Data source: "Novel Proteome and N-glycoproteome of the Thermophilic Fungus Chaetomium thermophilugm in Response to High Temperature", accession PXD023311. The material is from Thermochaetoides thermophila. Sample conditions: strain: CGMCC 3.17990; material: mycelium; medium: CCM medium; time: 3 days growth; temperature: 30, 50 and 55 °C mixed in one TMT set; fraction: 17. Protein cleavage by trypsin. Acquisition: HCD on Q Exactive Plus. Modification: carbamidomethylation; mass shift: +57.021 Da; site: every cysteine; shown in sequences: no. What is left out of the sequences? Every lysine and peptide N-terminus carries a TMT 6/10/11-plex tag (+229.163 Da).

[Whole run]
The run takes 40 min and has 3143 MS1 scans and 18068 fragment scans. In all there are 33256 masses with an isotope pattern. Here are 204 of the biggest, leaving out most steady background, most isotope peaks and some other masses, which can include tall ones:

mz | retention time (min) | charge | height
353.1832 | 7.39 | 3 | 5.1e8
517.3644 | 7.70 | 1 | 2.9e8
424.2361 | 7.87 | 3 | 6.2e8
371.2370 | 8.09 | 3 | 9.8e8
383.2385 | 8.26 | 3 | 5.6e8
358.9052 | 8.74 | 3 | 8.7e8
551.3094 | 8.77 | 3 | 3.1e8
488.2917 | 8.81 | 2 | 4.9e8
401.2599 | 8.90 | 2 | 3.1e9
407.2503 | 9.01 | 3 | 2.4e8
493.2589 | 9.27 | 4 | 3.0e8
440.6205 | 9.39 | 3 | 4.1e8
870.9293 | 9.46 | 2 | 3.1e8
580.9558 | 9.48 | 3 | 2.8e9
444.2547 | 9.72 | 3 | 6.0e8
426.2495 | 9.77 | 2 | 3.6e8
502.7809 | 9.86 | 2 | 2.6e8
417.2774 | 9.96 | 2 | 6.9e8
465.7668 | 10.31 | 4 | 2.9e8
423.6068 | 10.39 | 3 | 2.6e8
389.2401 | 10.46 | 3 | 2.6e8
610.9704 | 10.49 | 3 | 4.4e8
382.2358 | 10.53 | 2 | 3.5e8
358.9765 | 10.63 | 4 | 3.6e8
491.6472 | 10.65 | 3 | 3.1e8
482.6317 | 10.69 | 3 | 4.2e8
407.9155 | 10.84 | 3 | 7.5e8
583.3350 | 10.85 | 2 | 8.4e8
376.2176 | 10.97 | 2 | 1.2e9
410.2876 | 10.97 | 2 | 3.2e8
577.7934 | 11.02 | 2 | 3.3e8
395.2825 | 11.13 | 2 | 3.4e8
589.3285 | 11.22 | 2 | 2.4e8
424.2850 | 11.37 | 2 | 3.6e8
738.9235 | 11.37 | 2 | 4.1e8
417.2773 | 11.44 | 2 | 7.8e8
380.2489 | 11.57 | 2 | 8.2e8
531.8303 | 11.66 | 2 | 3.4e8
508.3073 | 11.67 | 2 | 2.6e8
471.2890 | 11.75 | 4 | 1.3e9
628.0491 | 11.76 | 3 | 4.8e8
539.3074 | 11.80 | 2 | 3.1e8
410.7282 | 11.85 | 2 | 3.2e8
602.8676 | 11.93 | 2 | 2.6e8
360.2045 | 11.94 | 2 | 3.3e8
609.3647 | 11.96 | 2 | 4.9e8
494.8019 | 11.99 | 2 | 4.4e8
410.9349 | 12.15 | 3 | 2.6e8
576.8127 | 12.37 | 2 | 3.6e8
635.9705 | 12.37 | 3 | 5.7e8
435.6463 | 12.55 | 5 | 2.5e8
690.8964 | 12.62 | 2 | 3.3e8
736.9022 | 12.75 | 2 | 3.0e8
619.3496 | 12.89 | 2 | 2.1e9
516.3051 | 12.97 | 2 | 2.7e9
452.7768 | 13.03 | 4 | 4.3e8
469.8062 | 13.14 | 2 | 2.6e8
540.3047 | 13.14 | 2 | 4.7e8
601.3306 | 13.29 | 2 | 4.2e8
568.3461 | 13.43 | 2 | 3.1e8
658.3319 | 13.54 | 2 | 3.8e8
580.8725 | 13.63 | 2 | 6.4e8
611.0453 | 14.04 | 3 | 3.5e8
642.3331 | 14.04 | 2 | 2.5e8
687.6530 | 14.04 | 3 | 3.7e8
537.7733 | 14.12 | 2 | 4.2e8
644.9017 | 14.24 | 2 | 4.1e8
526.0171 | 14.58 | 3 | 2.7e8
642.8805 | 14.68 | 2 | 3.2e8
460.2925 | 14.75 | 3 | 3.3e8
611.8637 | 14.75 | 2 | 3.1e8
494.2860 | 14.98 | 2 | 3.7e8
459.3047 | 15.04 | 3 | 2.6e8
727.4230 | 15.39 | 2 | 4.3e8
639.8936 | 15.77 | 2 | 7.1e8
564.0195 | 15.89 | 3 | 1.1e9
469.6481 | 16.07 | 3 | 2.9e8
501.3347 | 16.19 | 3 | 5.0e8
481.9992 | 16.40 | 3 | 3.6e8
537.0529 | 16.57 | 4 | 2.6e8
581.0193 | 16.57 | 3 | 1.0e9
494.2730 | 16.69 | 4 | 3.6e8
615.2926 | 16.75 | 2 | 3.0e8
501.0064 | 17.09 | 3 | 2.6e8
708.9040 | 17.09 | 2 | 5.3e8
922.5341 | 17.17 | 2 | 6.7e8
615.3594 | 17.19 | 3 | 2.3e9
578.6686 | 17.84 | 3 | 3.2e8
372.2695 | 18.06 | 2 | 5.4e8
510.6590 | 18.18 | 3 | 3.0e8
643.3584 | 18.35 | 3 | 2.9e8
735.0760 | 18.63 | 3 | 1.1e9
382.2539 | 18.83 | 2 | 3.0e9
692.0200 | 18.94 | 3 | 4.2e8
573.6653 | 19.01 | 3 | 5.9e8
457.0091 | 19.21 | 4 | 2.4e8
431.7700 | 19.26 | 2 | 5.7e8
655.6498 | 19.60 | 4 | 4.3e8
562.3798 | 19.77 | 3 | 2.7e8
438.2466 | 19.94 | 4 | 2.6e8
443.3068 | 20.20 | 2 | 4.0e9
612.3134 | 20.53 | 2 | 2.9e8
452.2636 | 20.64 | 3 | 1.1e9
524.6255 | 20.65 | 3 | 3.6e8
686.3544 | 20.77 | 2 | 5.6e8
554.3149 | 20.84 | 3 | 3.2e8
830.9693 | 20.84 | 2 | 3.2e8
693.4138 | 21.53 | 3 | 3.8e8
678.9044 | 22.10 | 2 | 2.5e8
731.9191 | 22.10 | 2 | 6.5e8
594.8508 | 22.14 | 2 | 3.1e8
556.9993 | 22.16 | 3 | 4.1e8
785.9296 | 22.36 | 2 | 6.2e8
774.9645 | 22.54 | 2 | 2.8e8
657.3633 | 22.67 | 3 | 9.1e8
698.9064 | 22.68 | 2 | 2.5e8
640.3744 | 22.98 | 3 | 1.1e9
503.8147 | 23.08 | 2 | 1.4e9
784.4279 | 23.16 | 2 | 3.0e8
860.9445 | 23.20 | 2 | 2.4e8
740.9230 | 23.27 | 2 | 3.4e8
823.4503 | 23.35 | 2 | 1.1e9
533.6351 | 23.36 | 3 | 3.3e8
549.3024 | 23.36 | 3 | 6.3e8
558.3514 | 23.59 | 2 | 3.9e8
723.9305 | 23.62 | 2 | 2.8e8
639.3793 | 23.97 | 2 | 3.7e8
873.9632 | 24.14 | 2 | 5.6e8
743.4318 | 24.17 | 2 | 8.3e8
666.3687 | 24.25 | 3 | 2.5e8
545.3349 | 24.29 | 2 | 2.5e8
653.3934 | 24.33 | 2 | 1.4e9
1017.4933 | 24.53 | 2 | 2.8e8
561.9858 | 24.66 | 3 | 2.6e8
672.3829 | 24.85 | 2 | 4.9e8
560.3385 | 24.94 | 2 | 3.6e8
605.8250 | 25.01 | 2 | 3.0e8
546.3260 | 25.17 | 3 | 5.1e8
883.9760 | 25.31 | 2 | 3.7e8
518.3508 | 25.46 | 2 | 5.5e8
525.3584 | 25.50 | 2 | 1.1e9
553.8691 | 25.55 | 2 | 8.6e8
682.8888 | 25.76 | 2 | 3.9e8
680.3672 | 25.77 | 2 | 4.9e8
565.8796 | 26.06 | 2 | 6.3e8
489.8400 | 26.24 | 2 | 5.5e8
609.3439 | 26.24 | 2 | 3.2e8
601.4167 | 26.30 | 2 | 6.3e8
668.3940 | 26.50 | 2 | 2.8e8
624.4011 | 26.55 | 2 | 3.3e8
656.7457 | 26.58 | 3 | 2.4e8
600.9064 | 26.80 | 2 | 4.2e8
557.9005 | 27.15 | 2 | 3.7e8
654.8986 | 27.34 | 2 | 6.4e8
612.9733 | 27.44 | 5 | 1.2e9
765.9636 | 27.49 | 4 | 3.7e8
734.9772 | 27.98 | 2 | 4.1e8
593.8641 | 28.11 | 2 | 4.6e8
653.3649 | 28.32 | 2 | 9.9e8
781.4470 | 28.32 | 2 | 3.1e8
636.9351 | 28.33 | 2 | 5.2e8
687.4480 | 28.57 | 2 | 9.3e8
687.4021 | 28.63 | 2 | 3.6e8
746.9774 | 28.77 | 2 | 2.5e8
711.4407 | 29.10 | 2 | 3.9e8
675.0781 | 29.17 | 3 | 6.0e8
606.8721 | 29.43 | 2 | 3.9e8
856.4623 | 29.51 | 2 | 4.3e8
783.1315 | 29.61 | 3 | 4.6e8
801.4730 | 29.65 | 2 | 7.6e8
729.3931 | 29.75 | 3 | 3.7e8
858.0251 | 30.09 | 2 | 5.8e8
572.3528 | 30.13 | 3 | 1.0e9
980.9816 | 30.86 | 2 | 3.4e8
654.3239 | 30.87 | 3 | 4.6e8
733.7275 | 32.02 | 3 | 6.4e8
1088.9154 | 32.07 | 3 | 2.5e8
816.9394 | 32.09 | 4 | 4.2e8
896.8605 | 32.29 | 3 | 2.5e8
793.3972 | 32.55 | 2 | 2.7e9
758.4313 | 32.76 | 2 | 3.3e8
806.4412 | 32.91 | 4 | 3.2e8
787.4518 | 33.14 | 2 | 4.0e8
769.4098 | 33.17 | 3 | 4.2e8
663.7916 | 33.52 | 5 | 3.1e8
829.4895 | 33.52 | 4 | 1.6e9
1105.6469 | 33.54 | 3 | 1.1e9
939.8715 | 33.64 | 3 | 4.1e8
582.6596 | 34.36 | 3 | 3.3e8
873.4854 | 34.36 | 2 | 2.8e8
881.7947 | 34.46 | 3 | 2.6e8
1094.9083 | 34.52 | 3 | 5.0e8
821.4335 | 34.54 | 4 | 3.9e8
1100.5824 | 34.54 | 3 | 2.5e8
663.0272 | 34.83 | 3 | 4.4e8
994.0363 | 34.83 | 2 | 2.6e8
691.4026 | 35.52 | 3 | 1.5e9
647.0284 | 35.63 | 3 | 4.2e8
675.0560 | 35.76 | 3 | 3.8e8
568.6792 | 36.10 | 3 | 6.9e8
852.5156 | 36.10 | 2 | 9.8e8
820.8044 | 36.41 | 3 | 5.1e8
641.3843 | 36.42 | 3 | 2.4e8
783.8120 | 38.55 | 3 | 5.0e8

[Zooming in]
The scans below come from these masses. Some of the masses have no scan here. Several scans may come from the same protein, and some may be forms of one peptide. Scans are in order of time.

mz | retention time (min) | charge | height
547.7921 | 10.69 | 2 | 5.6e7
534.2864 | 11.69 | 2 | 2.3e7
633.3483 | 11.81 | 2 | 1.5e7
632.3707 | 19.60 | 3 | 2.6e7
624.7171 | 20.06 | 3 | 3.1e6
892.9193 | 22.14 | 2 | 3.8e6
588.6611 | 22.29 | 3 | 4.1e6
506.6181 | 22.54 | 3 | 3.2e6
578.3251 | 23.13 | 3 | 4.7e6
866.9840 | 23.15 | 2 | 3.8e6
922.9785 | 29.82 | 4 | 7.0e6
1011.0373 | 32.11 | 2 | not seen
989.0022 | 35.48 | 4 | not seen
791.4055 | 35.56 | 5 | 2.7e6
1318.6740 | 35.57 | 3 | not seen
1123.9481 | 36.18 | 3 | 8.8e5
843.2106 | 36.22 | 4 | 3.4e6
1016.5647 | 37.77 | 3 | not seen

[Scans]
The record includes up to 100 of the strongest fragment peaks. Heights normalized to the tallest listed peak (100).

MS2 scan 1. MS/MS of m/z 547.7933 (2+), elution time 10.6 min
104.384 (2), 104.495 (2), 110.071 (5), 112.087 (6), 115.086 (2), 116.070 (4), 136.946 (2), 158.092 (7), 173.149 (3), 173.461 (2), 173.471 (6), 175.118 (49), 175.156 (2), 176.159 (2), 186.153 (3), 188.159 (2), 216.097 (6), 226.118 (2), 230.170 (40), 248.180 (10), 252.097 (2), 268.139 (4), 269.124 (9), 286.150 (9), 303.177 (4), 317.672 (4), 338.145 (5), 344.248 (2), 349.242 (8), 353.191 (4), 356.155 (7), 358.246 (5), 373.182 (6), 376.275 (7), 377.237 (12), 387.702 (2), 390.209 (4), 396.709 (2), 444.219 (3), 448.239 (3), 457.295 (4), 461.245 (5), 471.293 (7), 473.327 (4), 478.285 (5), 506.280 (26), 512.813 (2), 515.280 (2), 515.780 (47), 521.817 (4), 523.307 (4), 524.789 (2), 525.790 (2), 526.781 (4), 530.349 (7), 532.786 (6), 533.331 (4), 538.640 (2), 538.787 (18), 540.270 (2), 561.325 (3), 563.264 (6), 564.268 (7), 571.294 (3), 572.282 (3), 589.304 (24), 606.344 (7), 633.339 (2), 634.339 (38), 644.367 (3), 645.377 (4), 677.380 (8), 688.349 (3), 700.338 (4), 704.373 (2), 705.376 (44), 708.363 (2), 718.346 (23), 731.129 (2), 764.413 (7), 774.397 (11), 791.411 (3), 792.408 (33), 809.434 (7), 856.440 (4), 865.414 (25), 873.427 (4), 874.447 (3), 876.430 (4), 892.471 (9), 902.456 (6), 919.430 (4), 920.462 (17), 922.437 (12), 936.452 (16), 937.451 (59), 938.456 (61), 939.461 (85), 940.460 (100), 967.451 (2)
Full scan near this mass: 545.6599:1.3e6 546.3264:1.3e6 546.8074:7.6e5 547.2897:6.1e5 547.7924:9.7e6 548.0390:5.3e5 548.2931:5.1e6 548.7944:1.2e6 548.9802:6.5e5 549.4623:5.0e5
Likeliest peptide: FEQASQR 0.99
Fragment ions:
112.087,immonium R-NH3
158.092,y1-NH3
175.118,y1
230.170,cleaved tag
286.150,y2-NH3
303.177,y2
349.242,a1
373.182,y3-NH3
377.237,b1
390.209,y3
444.219,y4-NH3
461.245,y4
478.285,a2
506.280,b2
538.787,precursor-H2O²⁺
571.294,y5-H2O
572.282,y5-NH3
589.304,y5
606.344,a3
634.339,b3
677.380,a4
688.349,b4-NH3
700.338,y6-H2O
705.376,b4
718.346,y6
764.413,a5
774.397,b5-H2O
792.408,b5
892.471,a6
902.456,b6-H2O
920.462,b6

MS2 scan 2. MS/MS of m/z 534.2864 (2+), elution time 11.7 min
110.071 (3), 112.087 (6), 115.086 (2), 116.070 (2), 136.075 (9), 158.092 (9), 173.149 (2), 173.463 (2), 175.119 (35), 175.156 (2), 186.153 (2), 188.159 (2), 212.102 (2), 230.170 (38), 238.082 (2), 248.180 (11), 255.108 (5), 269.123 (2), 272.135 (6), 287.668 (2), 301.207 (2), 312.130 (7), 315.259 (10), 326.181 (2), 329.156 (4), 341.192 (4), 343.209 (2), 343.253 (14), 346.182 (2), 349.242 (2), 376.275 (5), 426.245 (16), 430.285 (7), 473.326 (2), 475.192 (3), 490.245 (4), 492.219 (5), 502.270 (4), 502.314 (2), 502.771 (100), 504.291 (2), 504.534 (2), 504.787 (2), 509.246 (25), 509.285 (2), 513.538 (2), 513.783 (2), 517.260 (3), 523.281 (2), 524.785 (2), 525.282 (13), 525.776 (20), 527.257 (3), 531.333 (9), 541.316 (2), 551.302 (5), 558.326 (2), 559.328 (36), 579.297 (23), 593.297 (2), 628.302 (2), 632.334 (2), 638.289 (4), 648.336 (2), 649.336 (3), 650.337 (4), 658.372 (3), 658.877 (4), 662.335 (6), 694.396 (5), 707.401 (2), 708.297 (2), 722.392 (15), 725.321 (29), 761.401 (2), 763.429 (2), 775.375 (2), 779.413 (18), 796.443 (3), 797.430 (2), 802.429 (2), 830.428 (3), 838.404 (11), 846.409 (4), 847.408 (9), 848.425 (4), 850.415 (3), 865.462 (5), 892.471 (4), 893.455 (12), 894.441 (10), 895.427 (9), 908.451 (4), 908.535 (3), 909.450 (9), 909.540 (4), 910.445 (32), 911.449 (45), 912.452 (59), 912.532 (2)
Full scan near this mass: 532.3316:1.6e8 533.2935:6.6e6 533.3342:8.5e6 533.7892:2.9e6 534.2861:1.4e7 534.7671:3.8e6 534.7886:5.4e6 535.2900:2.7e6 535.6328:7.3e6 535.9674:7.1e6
Likeliest peptide: ISEYGNR 0.99
Fragment ions:
112.087,immonium R-NH3
136.075,immonium Y
158.092,y1-NH3
175.119,y1
230.170,cleaved tag
272.135,y2-NH3
315.259,a1
329.156,y3-NH3
343.253,b1
346.182,y3
430.285,b2
492.219,y4-NH3
509.246,y4
525.282,precursor-H2O²⁺
525.776,precursor-NH3²⁺
531.333,a3
541.316,b3-H2O
559.328,b3
638.289,y5
694.396,a4
708.297,y6-NH3
722.392,b4
725.321,y6
761.401,b5-H2O
779.413,b5
865.462,a6
893.455,b6

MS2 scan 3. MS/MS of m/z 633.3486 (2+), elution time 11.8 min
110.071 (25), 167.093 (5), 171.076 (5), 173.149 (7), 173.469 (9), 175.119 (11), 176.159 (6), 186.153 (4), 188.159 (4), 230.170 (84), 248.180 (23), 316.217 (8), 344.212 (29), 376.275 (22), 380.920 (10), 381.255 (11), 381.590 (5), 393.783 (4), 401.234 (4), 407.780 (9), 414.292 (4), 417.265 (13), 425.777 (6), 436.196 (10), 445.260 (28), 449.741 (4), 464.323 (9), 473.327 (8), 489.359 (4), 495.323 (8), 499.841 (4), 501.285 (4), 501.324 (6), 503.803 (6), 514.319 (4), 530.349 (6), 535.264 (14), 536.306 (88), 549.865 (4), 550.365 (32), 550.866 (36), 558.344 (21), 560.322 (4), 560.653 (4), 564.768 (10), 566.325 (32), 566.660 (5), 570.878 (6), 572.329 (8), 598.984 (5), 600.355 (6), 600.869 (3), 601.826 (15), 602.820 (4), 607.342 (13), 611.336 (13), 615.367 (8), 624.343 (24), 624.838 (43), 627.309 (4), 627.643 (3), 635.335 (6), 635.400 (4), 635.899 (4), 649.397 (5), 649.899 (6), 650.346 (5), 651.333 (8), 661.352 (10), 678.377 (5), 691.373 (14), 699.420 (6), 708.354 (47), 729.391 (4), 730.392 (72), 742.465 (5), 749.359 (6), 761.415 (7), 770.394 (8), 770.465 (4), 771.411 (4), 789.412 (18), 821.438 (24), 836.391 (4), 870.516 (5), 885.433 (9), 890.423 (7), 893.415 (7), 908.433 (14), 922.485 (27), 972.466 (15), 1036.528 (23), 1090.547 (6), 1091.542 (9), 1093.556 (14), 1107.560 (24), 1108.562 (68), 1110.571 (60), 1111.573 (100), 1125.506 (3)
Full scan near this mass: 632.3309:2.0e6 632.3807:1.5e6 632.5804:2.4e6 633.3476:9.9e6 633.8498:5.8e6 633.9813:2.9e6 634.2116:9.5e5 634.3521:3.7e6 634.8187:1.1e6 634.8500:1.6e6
Likeliest peptide: NTLGDCK 0.99
Fragment ions:
230.170,cleaved tag
316.217,a1
344.212,b1
376.275,y1
417.265,a2
445.260,b2
530.349,a3
536.306,y2
558.344,b3
615.367,b4
624.343,precursor-H2O²⁺
624.838,precursor-NH3²⁺
651.333,y3
708.354,y4
730.392,b5
821.438,y5
890.423,b6
922.485,y6

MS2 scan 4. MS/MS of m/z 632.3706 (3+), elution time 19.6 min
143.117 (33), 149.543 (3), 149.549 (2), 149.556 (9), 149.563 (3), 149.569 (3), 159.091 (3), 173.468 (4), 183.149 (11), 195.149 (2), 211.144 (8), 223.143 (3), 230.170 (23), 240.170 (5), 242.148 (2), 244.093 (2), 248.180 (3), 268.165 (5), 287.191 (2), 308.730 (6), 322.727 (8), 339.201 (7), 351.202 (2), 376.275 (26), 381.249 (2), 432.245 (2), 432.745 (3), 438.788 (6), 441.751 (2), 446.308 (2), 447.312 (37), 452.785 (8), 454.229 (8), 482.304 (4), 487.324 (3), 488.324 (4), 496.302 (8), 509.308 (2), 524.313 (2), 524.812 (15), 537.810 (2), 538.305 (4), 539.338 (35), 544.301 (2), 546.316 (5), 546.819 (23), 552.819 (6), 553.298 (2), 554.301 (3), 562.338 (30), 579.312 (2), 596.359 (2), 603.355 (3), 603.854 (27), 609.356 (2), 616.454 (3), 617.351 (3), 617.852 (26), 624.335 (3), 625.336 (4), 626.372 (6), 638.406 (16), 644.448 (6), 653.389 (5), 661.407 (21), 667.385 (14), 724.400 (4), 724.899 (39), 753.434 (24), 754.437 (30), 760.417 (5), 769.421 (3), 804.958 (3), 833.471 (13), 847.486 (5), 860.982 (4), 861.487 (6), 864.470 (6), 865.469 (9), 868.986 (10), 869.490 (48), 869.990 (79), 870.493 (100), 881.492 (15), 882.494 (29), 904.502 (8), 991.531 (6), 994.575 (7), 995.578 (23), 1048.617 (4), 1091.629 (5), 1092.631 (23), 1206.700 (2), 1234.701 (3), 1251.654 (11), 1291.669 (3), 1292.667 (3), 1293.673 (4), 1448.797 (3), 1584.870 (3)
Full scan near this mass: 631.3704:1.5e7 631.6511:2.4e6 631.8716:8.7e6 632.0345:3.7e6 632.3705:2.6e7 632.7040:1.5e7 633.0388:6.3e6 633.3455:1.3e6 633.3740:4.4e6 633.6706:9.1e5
Likeliest peptide: GKPYSGWVDAK 0.99
Fragment ions:
159.091,immonium W
230.170,cleaved tag
287.191,b1
322.727,b2²⁺
376.275,y1
447.312,y2
452.785,b4²⁺
496.302,b5²⁺
524.812,b6²⁺
562.338,y3
616.454,a2
617.852,b7²⁺
626.372,precursor-H2O³⁺
644.448,b2
661.407,y4
667.385,b8²⁺
724.899,b9²⁺
760.417,b10²⁺
804.958,y10²⁺
847.486,y5
904.502,y6
991.531,y7
1048.617,b6
1206.700,a7
1234.701,b7
1251.654,y9
1448.797,b9

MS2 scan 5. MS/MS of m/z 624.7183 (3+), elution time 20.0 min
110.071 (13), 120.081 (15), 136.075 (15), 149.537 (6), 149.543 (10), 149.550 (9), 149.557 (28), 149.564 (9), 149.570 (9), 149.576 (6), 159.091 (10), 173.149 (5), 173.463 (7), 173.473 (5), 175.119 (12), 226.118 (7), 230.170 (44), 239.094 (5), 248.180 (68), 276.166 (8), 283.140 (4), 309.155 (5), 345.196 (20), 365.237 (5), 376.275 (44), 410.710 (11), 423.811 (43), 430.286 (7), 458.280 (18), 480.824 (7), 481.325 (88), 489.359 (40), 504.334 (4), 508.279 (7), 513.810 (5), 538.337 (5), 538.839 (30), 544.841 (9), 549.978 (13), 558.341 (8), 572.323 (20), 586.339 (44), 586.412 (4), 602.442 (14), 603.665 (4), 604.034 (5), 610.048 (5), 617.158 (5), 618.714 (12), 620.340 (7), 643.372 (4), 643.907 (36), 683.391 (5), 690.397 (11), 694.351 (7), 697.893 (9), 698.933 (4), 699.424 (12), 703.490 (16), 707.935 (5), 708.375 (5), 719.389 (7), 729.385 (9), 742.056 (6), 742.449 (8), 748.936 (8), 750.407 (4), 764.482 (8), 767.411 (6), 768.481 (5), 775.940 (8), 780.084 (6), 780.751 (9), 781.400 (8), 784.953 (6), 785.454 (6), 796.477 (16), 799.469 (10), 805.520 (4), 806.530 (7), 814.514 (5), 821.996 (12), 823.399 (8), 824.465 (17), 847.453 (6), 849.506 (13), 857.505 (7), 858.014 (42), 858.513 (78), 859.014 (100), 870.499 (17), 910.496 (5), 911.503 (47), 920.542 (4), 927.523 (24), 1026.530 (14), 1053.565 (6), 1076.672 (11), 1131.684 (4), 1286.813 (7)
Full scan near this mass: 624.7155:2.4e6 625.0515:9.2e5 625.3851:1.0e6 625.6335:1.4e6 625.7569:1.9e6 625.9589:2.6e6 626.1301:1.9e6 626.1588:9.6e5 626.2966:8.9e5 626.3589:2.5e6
Likeliest peptide: DIQPLN(deam)DKLK 0.99
Fragment ions:
230.170,cleaved tag
345.196,b1
376.275,y1
423.811,y3²⁺
430.286,a2
458.280,b2
481.325,y4²⁺
489.359,y2
538.839,y5²⁺
558.341,a3
586.339,b3
618.714,precursor-H2O³⁺
643.907,y7²⁺
683.391,b4
698.933,y8-H2O²⁺
699.424,y8-NH3²⁺
707.935,y8²⁺
748.936,b9²⁺
764.482,y9²⁺
768.481,a5
796.477,b5
911.503,b6
1026.530,b7
1076.672,y5
1286.813,y7

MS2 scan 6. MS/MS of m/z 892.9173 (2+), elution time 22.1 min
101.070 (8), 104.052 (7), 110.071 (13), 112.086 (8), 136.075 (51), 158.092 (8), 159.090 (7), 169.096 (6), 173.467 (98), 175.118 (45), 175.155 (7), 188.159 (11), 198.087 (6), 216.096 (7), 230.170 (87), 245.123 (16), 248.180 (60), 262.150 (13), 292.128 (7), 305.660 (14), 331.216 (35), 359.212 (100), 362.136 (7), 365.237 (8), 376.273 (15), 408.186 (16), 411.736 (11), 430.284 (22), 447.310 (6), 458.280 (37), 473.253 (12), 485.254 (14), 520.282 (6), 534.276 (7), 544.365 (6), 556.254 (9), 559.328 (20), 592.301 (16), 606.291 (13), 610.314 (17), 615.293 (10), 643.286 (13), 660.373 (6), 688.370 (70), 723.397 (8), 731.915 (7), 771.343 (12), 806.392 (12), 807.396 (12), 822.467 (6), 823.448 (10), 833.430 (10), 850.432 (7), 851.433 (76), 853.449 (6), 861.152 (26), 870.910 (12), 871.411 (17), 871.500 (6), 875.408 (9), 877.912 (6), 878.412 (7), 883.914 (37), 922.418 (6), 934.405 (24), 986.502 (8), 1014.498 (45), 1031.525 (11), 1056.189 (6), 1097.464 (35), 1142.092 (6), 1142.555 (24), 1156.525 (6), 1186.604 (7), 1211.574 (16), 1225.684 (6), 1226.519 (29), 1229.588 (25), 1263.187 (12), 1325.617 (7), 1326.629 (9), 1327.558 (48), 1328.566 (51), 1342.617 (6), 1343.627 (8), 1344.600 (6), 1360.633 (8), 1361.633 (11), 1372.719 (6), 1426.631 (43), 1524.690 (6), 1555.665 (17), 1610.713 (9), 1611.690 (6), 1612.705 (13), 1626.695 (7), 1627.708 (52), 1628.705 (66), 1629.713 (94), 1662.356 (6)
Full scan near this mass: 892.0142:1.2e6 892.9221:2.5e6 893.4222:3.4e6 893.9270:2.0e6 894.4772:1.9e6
Likeliest peptide: EVTEYYQSMYSR 0.99
Fragment ions:
101.070,immonium Q
104.052,immonium M
112.086,immonium R-NH3
136.075,immonium Y
158.092,y1-NH3
175.118,y1
198.087,int. QS-H2O
216.096,int. QS
230.170,cleaved tag
245.123,y2-NH3
262.150,y2
292.128,int. YQ
331.216,a1
359.212,b1
408.186,y3-NH3
430.284,a2
458.280,b2
556.254,y4
559.328,b3
643.286,y5
660.373,a4
688.370,b4
771.343,y6
833.430,b5-H2O
851.433,b5
883.914,precursor-H2O²⁺
934.405,y7
986.502,a6
1014.498,b6
1097.464,y8
1142.555,b7
1211.574,b8-H2O
1226.519,y9
1229.588,b8
1327.558,y10
1328.566,y10 13C
1342.617,b9-H2O
1343.627,b9-H2O 13C
1360.633,b9
1361.633,b9 13C
1426.631,y11
1610.713,b11

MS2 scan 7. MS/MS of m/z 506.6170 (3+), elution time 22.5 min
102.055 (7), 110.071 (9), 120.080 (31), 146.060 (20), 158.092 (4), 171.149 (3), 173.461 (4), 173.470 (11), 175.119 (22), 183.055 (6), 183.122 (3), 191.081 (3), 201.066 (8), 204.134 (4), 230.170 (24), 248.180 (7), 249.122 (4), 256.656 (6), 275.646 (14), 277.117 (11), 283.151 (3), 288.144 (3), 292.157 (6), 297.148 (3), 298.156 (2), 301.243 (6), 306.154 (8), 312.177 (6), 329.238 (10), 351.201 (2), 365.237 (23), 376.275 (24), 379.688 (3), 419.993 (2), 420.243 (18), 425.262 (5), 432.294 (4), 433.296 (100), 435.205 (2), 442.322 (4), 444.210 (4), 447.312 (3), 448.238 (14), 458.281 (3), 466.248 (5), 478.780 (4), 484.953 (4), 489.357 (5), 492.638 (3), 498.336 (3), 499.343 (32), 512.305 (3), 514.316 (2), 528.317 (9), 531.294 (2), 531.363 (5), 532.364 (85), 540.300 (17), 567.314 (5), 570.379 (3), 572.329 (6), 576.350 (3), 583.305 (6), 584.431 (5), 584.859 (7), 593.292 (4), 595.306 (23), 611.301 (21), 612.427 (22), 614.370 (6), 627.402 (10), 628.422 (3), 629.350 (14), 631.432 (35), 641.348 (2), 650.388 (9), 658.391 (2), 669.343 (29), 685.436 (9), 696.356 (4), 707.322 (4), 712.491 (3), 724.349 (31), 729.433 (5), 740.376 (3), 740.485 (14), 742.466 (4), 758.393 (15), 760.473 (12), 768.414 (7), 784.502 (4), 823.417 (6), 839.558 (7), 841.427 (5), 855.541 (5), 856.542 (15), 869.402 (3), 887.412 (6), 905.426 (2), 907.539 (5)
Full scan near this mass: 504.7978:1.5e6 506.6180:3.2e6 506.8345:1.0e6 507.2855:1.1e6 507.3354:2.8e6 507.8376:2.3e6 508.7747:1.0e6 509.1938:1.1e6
Likeliest peptide: W(diox)YFEVVGK 0.90
Fragment ions:
102.055,immonium E
120.080,immonium F
230.170,cleaved tag
376.275,y1
420.243,a1
433.296,y2
448.238,b1
532.364,y3
583.305,a2
593.292,b2-H2O
611.301,b2
631.432,y4
742.466,y5-H2O
760.473,y5
869.402,b4-H2O
887.412,b4
907.539,y6

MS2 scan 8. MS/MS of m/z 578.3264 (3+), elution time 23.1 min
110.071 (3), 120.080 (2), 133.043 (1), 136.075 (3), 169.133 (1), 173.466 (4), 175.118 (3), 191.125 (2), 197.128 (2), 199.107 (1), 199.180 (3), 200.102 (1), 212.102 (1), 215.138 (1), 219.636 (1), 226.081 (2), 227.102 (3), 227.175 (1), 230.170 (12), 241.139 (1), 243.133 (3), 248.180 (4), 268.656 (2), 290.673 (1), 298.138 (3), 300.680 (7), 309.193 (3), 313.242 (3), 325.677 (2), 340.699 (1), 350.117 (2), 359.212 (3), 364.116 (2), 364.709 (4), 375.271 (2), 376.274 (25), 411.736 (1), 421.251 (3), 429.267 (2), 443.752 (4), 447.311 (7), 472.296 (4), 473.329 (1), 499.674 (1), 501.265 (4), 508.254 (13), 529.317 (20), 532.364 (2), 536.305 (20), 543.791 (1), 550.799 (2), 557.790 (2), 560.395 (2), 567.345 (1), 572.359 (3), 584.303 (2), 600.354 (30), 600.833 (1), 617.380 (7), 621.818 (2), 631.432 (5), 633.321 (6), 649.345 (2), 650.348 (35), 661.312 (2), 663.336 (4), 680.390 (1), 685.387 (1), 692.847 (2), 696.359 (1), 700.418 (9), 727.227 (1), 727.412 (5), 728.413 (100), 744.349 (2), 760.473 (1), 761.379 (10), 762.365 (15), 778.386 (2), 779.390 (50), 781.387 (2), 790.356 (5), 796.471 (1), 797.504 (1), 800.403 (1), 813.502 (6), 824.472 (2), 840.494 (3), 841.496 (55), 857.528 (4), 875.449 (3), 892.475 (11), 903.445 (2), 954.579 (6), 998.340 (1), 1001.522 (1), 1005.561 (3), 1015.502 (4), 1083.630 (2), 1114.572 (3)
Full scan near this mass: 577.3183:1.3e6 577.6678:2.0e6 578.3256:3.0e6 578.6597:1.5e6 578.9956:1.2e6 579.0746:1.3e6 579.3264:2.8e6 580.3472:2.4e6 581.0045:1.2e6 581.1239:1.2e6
Likeliest peptide: ELGAQLIENCK 0.99
Fragment ions:
133.043,immonium C(cam)
199.180,int. LI-CO
200.102,int. AQ
215.138,int. IE-CO
227.175,int. LI
230.170,cleaved tag
243.133,int. IE
268.656,y2²⁺
325.677,y3²⁺
359.212,b1
376.274,y1
472.296,b2
529.317,b3
536.305,y2
572.359,a4
600.354,b4
633.321,y3-NH3
650.348,y3
700.418,a5
728.413,b5
761.379,y4-H2O
762.365,y4-NH3
779.390,y4
813.502,a6
824.472,b6-NH3
841.496,b6
875.449,y5-NH3
892.475,y5
954.579,b7
1005.561,y6
1083.630,b8

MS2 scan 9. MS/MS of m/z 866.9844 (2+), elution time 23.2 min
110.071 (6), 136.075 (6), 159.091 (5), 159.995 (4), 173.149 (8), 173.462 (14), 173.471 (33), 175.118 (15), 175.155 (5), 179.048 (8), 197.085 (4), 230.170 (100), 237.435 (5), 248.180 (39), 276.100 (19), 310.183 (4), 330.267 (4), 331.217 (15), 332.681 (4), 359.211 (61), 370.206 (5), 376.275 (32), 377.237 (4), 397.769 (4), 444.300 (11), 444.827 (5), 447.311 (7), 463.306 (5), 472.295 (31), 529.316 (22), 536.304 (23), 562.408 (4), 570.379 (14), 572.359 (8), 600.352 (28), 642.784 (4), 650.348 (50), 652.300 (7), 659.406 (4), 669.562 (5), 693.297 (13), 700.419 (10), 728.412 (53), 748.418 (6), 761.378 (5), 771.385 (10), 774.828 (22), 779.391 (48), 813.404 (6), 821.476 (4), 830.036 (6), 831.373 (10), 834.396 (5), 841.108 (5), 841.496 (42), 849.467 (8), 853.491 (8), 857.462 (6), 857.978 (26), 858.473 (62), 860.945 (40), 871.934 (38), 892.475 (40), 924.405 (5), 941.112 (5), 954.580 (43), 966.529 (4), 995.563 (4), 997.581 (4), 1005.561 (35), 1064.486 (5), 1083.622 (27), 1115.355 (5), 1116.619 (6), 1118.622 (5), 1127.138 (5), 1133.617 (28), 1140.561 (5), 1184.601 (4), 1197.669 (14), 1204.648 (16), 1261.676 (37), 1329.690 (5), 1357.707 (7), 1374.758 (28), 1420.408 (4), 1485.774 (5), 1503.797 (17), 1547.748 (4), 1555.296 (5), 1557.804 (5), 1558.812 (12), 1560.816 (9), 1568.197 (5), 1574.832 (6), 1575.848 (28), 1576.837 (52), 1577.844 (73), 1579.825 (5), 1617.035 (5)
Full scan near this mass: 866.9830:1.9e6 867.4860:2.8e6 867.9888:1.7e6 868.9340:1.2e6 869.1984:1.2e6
The same neutral mass as scan 8, in a different charge state and at about the same time. Recurring here: that scan's b7, b8, y1, y2, y3, y4, y5 and y6.
Likeliest peptide: ELGAQLIENCK 0.99
Fragment ions:
230.170,cleaved tag
331.217,a1
359.211,b1
370.206,int. LGAQ
376.275,y1
444.300,a2
472.295,b2
529.316,b3
536.304,y2
572.359,a4
600.352,b4
650.348,y3
700.419,a5
728.412,b5
761.378,y4-H2O
779.391,y4
841.496,b6
857.978,precursor-H2O²⁺
858.473,precursor-NH3²⁺
892.475,y5
954.580,b7
1005.561,y6
1083.622,b8
1133.617,y7
1197.669,b9
1204.648,y8
1261.676,y9
1357.707,b10
1374.758,y10

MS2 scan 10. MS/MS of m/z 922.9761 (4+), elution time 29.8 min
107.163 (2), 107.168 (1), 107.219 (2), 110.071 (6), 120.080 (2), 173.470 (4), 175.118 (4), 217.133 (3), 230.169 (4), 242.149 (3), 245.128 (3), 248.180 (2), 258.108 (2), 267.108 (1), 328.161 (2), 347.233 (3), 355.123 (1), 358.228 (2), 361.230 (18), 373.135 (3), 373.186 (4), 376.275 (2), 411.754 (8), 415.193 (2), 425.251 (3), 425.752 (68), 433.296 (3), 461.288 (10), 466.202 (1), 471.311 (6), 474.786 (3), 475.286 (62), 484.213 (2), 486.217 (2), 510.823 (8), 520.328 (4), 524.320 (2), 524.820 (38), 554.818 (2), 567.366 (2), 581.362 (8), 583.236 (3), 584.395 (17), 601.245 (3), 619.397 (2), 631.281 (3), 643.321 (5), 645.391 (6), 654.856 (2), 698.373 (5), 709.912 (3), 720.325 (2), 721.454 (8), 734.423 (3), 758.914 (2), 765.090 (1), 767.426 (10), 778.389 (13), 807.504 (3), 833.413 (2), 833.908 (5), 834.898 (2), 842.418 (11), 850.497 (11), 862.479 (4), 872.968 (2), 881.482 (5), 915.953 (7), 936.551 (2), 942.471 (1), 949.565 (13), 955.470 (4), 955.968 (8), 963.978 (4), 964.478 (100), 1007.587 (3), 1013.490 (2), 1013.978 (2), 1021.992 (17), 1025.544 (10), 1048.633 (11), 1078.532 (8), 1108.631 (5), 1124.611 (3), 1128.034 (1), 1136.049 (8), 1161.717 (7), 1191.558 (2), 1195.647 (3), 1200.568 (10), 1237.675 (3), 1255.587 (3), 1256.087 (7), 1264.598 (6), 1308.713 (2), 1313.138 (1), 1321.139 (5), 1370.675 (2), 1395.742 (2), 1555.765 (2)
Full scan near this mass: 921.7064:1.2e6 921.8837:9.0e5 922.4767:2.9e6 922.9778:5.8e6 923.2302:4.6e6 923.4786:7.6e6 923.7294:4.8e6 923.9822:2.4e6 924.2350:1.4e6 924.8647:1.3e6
Likeliest peptide: QLLHEVVIQEDLDPFQCSAETAEQFKR 0.99
Fragment ions:
110.071,immonium H
120.080,immonium F
175.118,y1
217.133,int. PF-CO
230.169,cleaved tag
242.149,int. IQ
245.128,int. PF
258.108,int. QE
267.108,int. HE
355.123,int. QED-H2O
358.228,b1
361.230,b4²⁺
373.135,int. QED
373.186,int. PFQ
425.752,b5²⁺
471.311,b2
475.286,b6²⁺
486.217,int. IQED
524.820,b7²⁺
554.818,y7²⁺
567.366,b3-NH3
581.362,b8²⁺
584.395,b3
643.321,y14³⁺
645.391,b9²⁺
654.856,y9²⁺
698.373,y10²⁺
709.912,b10²⁺
721.454,b4
758.914,b11-NH3²⁺
767.426,b11²⁺
778.389,y11²⁺
807.504,y4
833.413,y12-H2O²⁺
833.908,y12-NH3²⁺
842.418,y12²⁺
850.497,b5
872.968,b13-NH3²⁺
881.482,b13²⁺
915.953,y13²⁺
936.551,y5
949.565,b6
955.470,y14-H2O²⁺
955.968,y14-NH3²⁺
964.478,y14²⁺
1007.587,y6
1021.992,y15²⁺
1048.633,b7
1078.532,y16²⁺
1108.631,y7
1136.049,y17²⁺
1161.717,b8
1191.558,y18-H2O²⁺
1200.568,y18²⁺
1237.675,y8
1255.587,y19-H2O²⁺
1256.087,y19-NH3²⁺
1264.598,y19²⁺
1308.713,y9
1321.139,y20²⁺
1370.675,y21²⁺
1395.742,y10
1555.765,y11

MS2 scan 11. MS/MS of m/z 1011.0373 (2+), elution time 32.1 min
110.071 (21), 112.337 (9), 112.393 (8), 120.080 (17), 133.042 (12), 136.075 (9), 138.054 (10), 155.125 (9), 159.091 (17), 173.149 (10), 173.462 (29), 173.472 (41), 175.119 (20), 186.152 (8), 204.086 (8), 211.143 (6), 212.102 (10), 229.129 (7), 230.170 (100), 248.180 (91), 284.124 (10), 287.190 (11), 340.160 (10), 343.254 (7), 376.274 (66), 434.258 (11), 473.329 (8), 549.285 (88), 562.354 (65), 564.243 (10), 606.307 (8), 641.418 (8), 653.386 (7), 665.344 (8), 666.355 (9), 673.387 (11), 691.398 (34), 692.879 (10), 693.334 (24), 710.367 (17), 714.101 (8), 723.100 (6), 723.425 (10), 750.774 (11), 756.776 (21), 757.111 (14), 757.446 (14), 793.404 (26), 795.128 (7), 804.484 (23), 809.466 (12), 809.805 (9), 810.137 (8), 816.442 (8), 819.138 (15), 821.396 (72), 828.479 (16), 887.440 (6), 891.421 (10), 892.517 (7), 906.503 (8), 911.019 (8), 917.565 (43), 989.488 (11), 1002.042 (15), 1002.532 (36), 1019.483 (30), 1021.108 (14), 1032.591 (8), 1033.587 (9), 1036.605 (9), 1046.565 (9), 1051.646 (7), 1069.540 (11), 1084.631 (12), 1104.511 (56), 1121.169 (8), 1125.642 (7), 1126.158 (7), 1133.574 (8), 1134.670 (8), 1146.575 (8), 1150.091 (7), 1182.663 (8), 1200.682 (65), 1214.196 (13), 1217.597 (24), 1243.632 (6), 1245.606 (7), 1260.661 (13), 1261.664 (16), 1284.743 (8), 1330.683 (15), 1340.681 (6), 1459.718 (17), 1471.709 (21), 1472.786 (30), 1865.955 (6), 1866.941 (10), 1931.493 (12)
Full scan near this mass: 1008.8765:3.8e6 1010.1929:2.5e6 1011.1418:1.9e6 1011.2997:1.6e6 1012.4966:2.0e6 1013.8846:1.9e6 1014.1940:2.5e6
Likeliest peptide: GFDGSQPADLLEWK 0.99
Fragment ions:
120.080,immonium F
159.091,immonium W
230.170,cleaved tag
284.124,int. PAD
287.190,b1
376.274,y1
434.258,b2
549.285,b3
562.354,y2
606.307,b4
665.344,a5
673.387,y3-H2O
691.398,y3
693.334,b5
793.404,a6
804.484,y4
821.396,b6
917.565,y5
989.488,b8
1002.042,precursor-H2O²⁺
1002.532,precursor-NH3²⁺
1032.591,y6
1033.587,y6 13C
1104.511,b9
1182.663,y8-H2O
1200.682,y8
1217.597,b10
1330.683,b11
1459.718,b12
1472.786,y11

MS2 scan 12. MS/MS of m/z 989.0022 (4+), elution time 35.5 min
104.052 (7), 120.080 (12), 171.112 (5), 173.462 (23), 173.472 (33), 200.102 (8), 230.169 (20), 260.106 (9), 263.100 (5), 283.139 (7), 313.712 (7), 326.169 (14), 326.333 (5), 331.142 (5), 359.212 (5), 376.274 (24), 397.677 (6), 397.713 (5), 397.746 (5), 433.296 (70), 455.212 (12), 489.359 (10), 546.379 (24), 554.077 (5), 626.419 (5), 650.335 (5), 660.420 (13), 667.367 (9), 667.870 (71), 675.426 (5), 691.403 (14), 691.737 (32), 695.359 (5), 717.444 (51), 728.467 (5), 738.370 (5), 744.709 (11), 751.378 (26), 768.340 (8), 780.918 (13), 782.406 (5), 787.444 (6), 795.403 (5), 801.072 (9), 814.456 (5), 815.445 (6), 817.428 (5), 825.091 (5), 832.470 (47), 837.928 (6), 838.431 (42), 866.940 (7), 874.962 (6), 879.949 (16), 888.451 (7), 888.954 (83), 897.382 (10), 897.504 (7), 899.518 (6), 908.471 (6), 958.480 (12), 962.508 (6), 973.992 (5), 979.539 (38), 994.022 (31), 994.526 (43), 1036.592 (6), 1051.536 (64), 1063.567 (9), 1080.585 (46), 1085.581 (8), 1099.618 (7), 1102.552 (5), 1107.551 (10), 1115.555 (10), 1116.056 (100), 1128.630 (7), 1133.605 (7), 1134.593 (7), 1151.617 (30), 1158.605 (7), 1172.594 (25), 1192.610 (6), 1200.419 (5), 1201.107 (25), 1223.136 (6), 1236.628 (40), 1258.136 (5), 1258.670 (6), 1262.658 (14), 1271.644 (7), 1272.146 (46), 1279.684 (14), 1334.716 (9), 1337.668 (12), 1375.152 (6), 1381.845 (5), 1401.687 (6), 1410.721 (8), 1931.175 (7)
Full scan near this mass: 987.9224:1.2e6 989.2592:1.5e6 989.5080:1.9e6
Likeliest peptide: EFGSTPEKPEDTPLDELGAAMQATFDGNLGK 0.99
Fragment ions:
104.052,immonium M
120.080,immonium F
171.112,int. LG
200.102,int. QA
230.169,cleaved tag
260.106,int. MQ
263.100,int. FD
326.169,int. PLD
331.142,int. AMQ
359.212,b1
376.274,y1
433.296,y2
455.212,int. PLDE
546.379,y3
650.335,b4
660.420,y4
667.870,b8²⁺
717.444,y5
751.378,b5
780.918,b10²⁺
814.456,y6-H2O
815.445,y6-NH3
832.470,y6
838.431,b11²⁺
879.949,b12-H2O²⁺
888.954,b12²⁺
962.508,y7-NH3
979.539,y7
994.022,b14²⁺
994.526,b14²⁺ 13C
1051.536,b15²⁺
1063.567,y8-NH3
1080.585,y8
1107.551,b16-NH3²⁺
1116.056,b16²⁺
1133.605,y9-H2O
1134.593,y9-NH3
1151.617,y9
1172.594,b17²⁺
1201.107,b18²⁺
1236.628,b19²⁺
1262.658,y10-NH3
1272.146,b20²⁺
1279.684,y10
1337.668,b21²⁺
1401.687,b22²⁺
1410.721,y11

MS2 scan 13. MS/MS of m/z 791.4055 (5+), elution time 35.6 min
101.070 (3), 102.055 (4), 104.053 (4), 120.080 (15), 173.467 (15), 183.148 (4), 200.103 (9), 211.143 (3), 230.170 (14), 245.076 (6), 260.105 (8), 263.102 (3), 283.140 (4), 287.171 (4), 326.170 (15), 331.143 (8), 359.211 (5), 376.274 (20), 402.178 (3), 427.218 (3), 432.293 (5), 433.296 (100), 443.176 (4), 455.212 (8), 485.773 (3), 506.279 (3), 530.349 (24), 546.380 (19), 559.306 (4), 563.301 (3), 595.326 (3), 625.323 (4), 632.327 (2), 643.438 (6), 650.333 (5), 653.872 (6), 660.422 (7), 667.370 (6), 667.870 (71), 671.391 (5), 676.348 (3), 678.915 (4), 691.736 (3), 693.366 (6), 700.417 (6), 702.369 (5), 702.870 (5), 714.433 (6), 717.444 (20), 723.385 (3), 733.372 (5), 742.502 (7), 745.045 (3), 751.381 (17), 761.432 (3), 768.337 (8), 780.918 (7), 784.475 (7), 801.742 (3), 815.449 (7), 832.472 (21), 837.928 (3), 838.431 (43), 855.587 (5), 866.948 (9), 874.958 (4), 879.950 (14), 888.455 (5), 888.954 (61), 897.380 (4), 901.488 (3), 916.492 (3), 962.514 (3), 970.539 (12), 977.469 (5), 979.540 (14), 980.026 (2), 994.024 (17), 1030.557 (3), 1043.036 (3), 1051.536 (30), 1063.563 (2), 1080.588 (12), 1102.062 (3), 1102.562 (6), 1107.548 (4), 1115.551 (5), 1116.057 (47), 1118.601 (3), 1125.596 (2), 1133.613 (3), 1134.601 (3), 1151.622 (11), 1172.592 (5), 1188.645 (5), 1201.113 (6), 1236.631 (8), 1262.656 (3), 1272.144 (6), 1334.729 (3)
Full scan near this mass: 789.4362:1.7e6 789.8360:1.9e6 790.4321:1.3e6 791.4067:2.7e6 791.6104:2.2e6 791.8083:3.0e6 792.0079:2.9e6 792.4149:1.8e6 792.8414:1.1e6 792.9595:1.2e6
Same neutral mass as scan 12, at another charge and at about the same time. The peaks in common include scan 12's y2, y3, y4, y5, y6, y7, y8 and y9.
Likeliest peptide: EFGSTPEKPEDTPLDELGAAMQATFDGNLGK 0.99
Fragment ions:
101.070,immonium Q
102.055,immonium E
104.053,immonium M
120.080,immonium F
183.148,int. PL-CO
200.103,int. QA
211.143,int. PL
230.170,cleaved tag
245.076,int. ED
260.105,int. MQ
263.102,int. FD
326.170,int. PLD
331.143,int. AMQ
359.211,b1
376.274,y1
402.178,int. AAMQ
427.218,int. DTPL
433.296,y2
443.176,int. PEDT
455.212,int. PLDE
506.279,b2
546.380,y3
563.301,b3
632.327,b4-H2O
650.333,b4
660.422,y4
667.870,b8²⁺
700.417,y5-NH3
717.444,y5
723.385,a5
733.372,b5-H2O
751.381,b5
780.918,b10²⁺
815.449,y6-NH3
832.472,y6
838.431,b11²⁺
879.950,b12-H2O²⁺
888.954,b12²⁺
962.514,y7-NH3
977.469,b7
979.540,y7
994.024,b14²⁺
1051.536,b15²⁺
1063.563,y8-NH3
1080.588,y8
1107.548,b16-NH3²⁺
1116.057,b16²⁺
1133.613,y9-H2O
1134.601,y9-NH3
1151.622,y9
1172.592,b17²⁺
1201.113,b18²⁺
1236.631,b19²⁺
1262.656,y10-NH3
1272.144,b20²⁺
1334.729,b8

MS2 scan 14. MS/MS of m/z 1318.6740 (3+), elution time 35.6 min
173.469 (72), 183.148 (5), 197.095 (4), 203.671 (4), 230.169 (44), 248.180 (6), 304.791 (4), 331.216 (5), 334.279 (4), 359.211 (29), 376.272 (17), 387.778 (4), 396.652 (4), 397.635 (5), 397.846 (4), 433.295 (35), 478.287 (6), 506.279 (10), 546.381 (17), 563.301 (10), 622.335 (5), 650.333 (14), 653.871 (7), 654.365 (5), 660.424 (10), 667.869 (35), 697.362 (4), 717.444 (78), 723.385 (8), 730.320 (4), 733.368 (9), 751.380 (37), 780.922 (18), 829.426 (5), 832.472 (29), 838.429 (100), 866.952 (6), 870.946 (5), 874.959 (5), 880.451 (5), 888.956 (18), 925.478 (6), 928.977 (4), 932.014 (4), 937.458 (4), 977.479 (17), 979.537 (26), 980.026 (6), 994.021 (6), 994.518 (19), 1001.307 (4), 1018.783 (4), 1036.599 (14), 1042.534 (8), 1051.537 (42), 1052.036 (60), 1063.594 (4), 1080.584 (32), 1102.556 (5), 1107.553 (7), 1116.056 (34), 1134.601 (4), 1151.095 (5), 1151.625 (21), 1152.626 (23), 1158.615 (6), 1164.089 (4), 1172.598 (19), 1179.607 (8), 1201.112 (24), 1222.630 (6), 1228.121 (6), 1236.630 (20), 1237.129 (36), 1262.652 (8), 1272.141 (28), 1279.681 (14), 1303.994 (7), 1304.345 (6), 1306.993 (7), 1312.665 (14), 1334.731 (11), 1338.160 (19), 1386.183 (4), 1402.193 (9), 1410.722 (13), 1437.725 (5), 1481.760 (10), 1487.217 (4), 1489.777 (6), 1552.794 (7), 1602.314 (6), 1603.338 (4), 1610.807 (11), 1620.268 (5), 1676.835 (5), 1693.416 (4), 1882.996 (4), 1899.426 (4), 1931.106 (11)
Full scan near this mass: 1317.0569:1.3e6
Likeliest peptide: EFGSTPEKPEDTPLDELGAAMQATFDGNLGK via the M+1 peak 0.99
Fragment ions:
230.169,cleaved tag
331.216,a1
359.211,b1
376.272,y1
433.295,y2
478.287,a2
506.279,b2
546.381,y3
563.301,b3
622.335,a4
650.333,b4
660.424,y4
667.869,b8²⁺
717.444,y5
723.385,a5
733.368,b5-H2O
751.380,b5
780.922,b10²⁺
829.426,b11-H2O²⁺
832.472,y6
838.429,b11²⁺
888.956,b12²⁺
925.478,int. PEKPED
977.479,b7
979.537,y7
994.021,b14²⁺
994.518,b14²⁺ 13C
1042.534,b15-H2O²⁺
1051.537,b15²⁺
1052.036,b15²⁺ 13C
1080.584,y8
1107.553,b16-NH3²⁺
1116.056,b16²⁺
1134.601,y9-NH3
1151.625,y9
1152.626,y9 13C
1164.089,b17-NH3²⁺
1172.598,b17²⁺
1201.112,b18²⁺
1228.121,b19-NH3²⁺
1236.630,b19²⁺
1237.129,b19²⁺ 13C
1262.652,y10-NH3
1272.141,b20²⁺
1279.681,y10
1312.665,precursor-NH3³⁺
1334.731,b8
1410.722,y11
1481.760,y12
1552.794,y13

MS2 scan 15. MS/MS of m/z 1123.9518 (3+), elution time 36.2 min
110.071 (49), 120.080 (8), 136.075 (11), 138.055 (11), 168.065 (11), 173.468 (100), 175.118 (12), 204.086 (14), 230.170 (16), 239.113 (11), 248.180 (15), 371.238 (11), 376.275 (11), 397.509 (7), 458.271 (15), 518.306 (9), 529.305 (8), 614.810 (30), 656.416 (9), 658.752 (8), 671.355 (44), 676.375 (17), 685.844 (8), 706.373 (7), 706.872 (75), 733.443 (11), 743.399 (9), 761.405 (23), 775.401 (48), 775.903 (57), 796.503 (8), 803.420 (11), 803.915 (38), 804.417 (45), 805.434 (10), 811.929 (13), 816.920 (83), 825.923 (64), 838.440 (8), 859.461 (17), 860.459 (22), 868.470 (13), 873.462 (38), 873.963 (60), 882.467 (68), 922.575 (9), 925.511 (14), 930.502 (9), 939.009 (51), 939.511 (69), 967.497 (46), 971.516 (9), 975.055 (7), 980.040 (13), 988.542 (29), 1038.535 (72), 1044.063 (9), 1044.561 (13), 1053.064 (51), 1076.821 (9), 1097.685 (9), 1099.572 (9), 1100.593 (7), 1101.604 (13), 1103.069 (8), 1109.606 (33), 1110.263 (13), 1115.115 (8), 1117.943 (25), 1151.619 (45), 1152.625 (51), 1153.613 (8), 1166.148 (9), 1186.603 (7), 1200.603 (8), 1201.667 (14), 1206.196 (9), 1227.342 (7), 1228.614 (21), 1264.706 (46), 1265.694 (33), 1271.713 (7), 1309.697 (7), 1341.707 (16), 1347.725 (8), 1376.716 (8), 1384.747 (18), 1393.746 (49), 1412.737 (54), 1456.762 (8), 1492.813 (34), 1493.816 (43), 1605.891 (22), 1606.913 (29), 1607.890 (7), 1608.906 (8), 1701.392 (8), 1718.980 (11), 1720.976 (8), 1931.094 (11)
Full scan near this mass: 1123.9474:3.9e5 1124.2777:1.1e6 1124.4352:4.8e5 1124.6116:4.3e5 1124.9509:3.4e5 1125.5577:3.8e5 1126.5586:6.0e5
Likeliest peptide: MRPEVEQELAHTLLVELLAYQFASPVR via the M+1 peak 0.90
Fragment ions:
110.071,immonium H
120.080,immonium F
136.075,immonium Y
175.118,y1
230.170,cleaved tag
239.113,int. HT
371.238,y3
458.271,y4
529.305,y5
614.810,b8²⁺
671.355,b9²⁺
676.375,y6
706.872,b10²⁺
743.399,b4
775.401,b11²⁺
775.903,b11²⁺ 13C
816.920,b12-H2O²⁺
825.923,b12²⁺
873.462,b13-H2O²⁺
873.963,b13-H2O²⁺ 13C
882.467,b13²⁺
930.502,b14-NH3²⁺
939.009,b14²⁺
939.511,b14²⁺ 13C
967.497,y8
971.516,b6
988.542,b15²⁺
1038.535,y9
1044.063,b16-H2O²⁺
1044.561,b16-H2O²⁺ 13C
1053.064,b16²⁺
1099.572,b7
1100.593,b17-H2O²⁺
1109.606,b17²⁺
1117.943,precursor-NH3³⁺
1151.619,y10
1152.625,y10 13C
1166.148,b18²⁺
1201.667,b19²⁺
1228.614,b8
1264.706,y11
1341.707,b9
1376.716,y12-NH3
1384.747,a10
1393.746,y12
1412.737,b10
1492.813,y13
1493.816,y13 13C
1605.891,y14
1718.980,y15

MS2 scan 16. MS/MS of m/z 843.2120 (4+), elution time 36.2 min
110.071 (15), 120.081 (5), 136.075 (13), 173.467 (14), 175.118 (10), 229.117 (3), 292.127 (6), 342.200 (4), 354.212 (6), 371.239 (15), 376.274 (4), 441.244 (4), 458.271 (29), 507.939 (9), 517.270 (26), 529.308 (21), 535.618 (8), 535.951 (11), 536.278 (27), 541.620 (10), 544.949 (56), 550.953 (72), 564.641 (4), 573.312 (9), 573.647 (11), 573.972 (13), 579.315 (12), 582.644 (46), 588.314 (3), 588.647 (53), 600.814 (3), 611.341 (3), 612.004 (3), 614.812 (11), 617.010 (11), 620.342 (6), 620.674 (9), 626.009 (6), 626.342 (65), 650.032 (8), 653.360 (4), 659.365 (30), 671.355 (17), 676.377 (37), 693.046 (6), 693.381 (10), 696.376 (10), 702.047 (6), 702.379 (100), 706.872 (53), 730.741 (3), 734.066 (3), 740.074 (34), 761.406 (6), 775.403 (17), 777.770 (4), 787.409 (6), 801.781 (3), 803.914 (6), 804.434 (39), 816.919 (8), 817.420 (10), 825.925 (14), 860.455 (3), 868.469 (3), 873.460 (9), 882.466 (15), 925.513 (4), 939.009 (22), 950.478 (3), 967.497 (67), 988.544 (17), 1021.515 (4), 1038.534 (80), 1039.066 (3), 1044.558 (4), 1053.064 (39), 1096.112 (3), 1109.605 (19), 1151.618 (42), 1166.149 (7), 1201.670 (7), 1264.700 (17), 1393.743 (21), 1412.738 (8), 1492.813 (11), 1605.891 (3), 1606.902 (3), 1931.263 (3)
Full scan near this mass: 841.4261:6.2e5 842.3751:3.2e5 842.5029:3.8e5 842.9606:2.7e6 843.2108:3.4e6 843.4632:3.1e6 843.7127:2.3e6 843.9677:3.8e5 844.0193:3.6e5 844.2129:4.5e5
Likeliest peptide: MRPEVEQELAHTLLVELLAYQFASPVR via the M+1 peak 0.99
Fragment ions:
110.071,immonium H
120.081,immonium F
136.075,immonium Y
175.118,y1
229.117,int. EV
292.127,int. YQ
342.200,int. LVE
354.212,y3-NH3
371.239,y3
441.244,y4-NH3
458.271,y4
517.270,b11³⁺
529.308,y5
550.953,b12³⁺
588.647,b13³⁺
614.812,b8²⁺
626.342,b14³⁺
659.365,b15³⁺
671.355,b9²⁺
676.377,y6
702.379,b16³⁺
706.872,b10²⁺
740.074,b17³⁺
775.403,b11²⁺
777.770,b18³⁺
787.409,y7-NH3
804.434,y7
816.919,b12-H2O²⁺
817.420,b12-NH3²⁺
825.925,b12²⁺
873.460,b13-H2O²⁺
882.466,b13²⁺
939.009,b14²⁺
950.478,y8-NH3
967.497,y8
988.544,b15²⁺
1021.515,y9-NH3
1038.534,y9
1044.558,b16-NH3²⁺
1053.064,b16²⁺
1109.605,b17²⁺
1151.618,y10
1166.149,b18²⁺
1201.670,b19²⁺
1264.700,y11
1393.743,y12
1412.738,b10
1492.813,y13
1605.891,y14
1606.902,y14 13C

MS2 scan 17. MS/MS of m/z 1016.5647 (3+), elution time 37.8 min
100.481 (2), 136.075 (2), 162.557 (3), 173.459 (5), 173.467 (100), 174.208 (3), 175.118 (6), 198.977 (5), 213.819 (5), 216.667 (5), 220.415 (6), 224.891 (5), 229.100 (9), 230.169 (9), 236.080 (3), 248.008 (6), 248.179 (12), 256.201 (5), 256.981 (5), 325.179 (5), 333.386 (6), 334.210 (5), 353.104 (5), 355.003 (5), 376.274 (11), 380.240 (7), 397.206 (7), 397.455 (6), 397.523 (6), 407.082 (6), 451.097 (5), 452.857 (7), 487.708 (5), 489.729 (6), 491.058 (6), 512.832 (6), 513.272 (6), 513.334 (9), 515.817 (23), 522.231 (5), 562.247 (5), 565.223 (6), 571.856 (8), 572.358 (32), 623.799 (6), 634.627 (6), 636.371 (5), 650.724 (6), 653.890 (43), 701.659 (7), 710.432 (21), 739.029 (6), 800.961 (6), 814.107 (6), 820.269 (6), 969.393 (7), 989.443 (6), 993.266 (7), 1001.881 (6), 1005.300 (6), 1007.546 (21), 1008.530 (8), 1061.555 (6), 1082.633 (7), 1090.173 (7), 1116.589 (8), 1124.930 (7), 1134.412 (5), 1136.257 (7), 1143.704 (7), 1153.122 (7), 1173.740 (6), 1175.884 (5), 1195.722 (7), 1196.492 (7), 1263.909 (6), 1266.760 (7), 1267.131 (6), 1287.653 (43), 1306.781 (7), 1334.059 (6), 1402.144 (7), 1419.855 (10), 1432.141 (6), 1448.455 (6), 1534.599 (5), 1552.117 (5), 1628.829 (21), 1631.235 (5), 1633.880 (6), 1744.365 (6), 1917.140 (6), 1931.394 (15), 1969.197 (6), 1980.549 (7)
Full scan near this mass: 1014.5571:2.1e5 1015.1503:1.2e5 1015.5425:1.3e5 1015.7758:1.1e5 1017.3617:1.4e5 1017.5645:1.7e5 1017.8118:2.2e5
Likeliest peptide: KGDTVAIYLPMIPEAVVALMACAR 0.90
Fragment ions:
136.075,immonium Y
175.118,y1
230.169,cleaved tag
380.240,b3²⁺
397.206,int. PEAV
515.817,b6²⁺
572.358,b7²⁺
653.890,b8²⁺
710.432,b9²⁺
1061.555,y10
1143.704,b7
1287.653,y12
1306.781,b8
1419.855,b9
1628.829,y15

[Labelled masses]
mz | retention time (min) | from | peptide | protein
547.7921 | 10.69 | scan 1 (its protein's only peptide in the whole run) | FEQASQR | Putative GAMM1 protein (G0S9K4) (rests on one peptide)
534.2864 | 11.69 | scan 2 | ISEYGNR | Fatty acid synthase subunit alpha (G0S866)
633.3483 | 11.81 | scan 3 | NTLGDCK | Putative guanine nucleotide-binding protein (G0S9U0)
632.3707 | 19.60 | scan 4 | GKPYSGWVDAK | Fatty acid synthase subunit alpha (G0S866)
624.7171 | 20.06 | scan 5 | DIQPLN(deam)DKLK | Fatty acid synthase subunit alpha (G0S866)
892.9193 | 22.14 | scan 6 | EVTEYYQSMYSR | Fatty acid synthase subunit alpha (G0S866)
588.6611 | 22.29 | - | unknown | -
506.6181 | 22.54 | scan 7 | W(diox)YFEVVGK | Acetyl-coenzyme A synthetase (G0RZW2)
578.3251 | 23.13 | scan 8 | ELGAQLIENCK | Fatty acid synthase subunit alpha (G0S866)
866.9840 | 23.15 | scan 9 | ELGAQLIENCK | Fatty acid synthase subunit alpha (G0S866)
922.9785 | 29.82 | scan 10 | QLLHEVVIQEDLDPFQCSAETAEQFKR | Fatty acid synthase subunit alpha (G0S866)
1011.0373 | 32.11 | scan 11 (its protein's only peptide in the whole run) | GFDGSQPADLLEWK | 3-phytase (G0SHG8) (rests on one peptide)
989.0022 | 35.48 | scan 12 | EFGSTPEKPEDTPLDELGAAMQATFDGNLGK | Fatty acid synthase subunit alpha (G0S866)
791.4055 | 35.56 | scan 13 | EFGSTPEKPEDTPLDELGAAMQATFDGNLGK | Fatty acid synthase subunit alpha (G0S866)
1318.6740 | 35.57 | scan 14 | EFGSTPEKPEDTPLDELGAAMQATFDGNLGK via the M+1 peak | Fatty acid synthase subunit alpha (G0S866)
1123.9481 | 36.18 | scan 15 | MRPEVEQELAHTLLVELLAYQFASPVR via the M+1 peak | Fatty acid synthase subunit alpha (G0S866)
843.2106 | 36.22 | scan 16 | MRPEVEQELAHTLLVELLAYQFASPVR via the M+1 peak | Fatty acid synthase subunit alpha (G0S866)
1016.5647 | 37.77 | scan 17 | KGDTVAIYLPMIPEAVVALMACAR | Acetyl-coenzyme A synthetase (G0RZW2)

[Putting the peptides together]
- Scans 2, 4, 5, 6, 8, 9, 10, 12, 13, 14, 15 and 16: 8 peptides of Fatty acid synthase subunit alpha (CTHT_0037740, G0S866, Chaetomium thermophilum). These scans cover residues 1-27, 193-223, 468-478, 532-538, 685-696, 971-980, 1039-1049 and 1090-1116 of its 1865 residues.
- Scans 7 and 17: 2 peptides of Acetyl-coenzyme A synthetase (CTHT_0004420, G0RZW2, Chaetomium thermophilum). These scans cover residues 514-537 and 778-785 of its 1034 residues.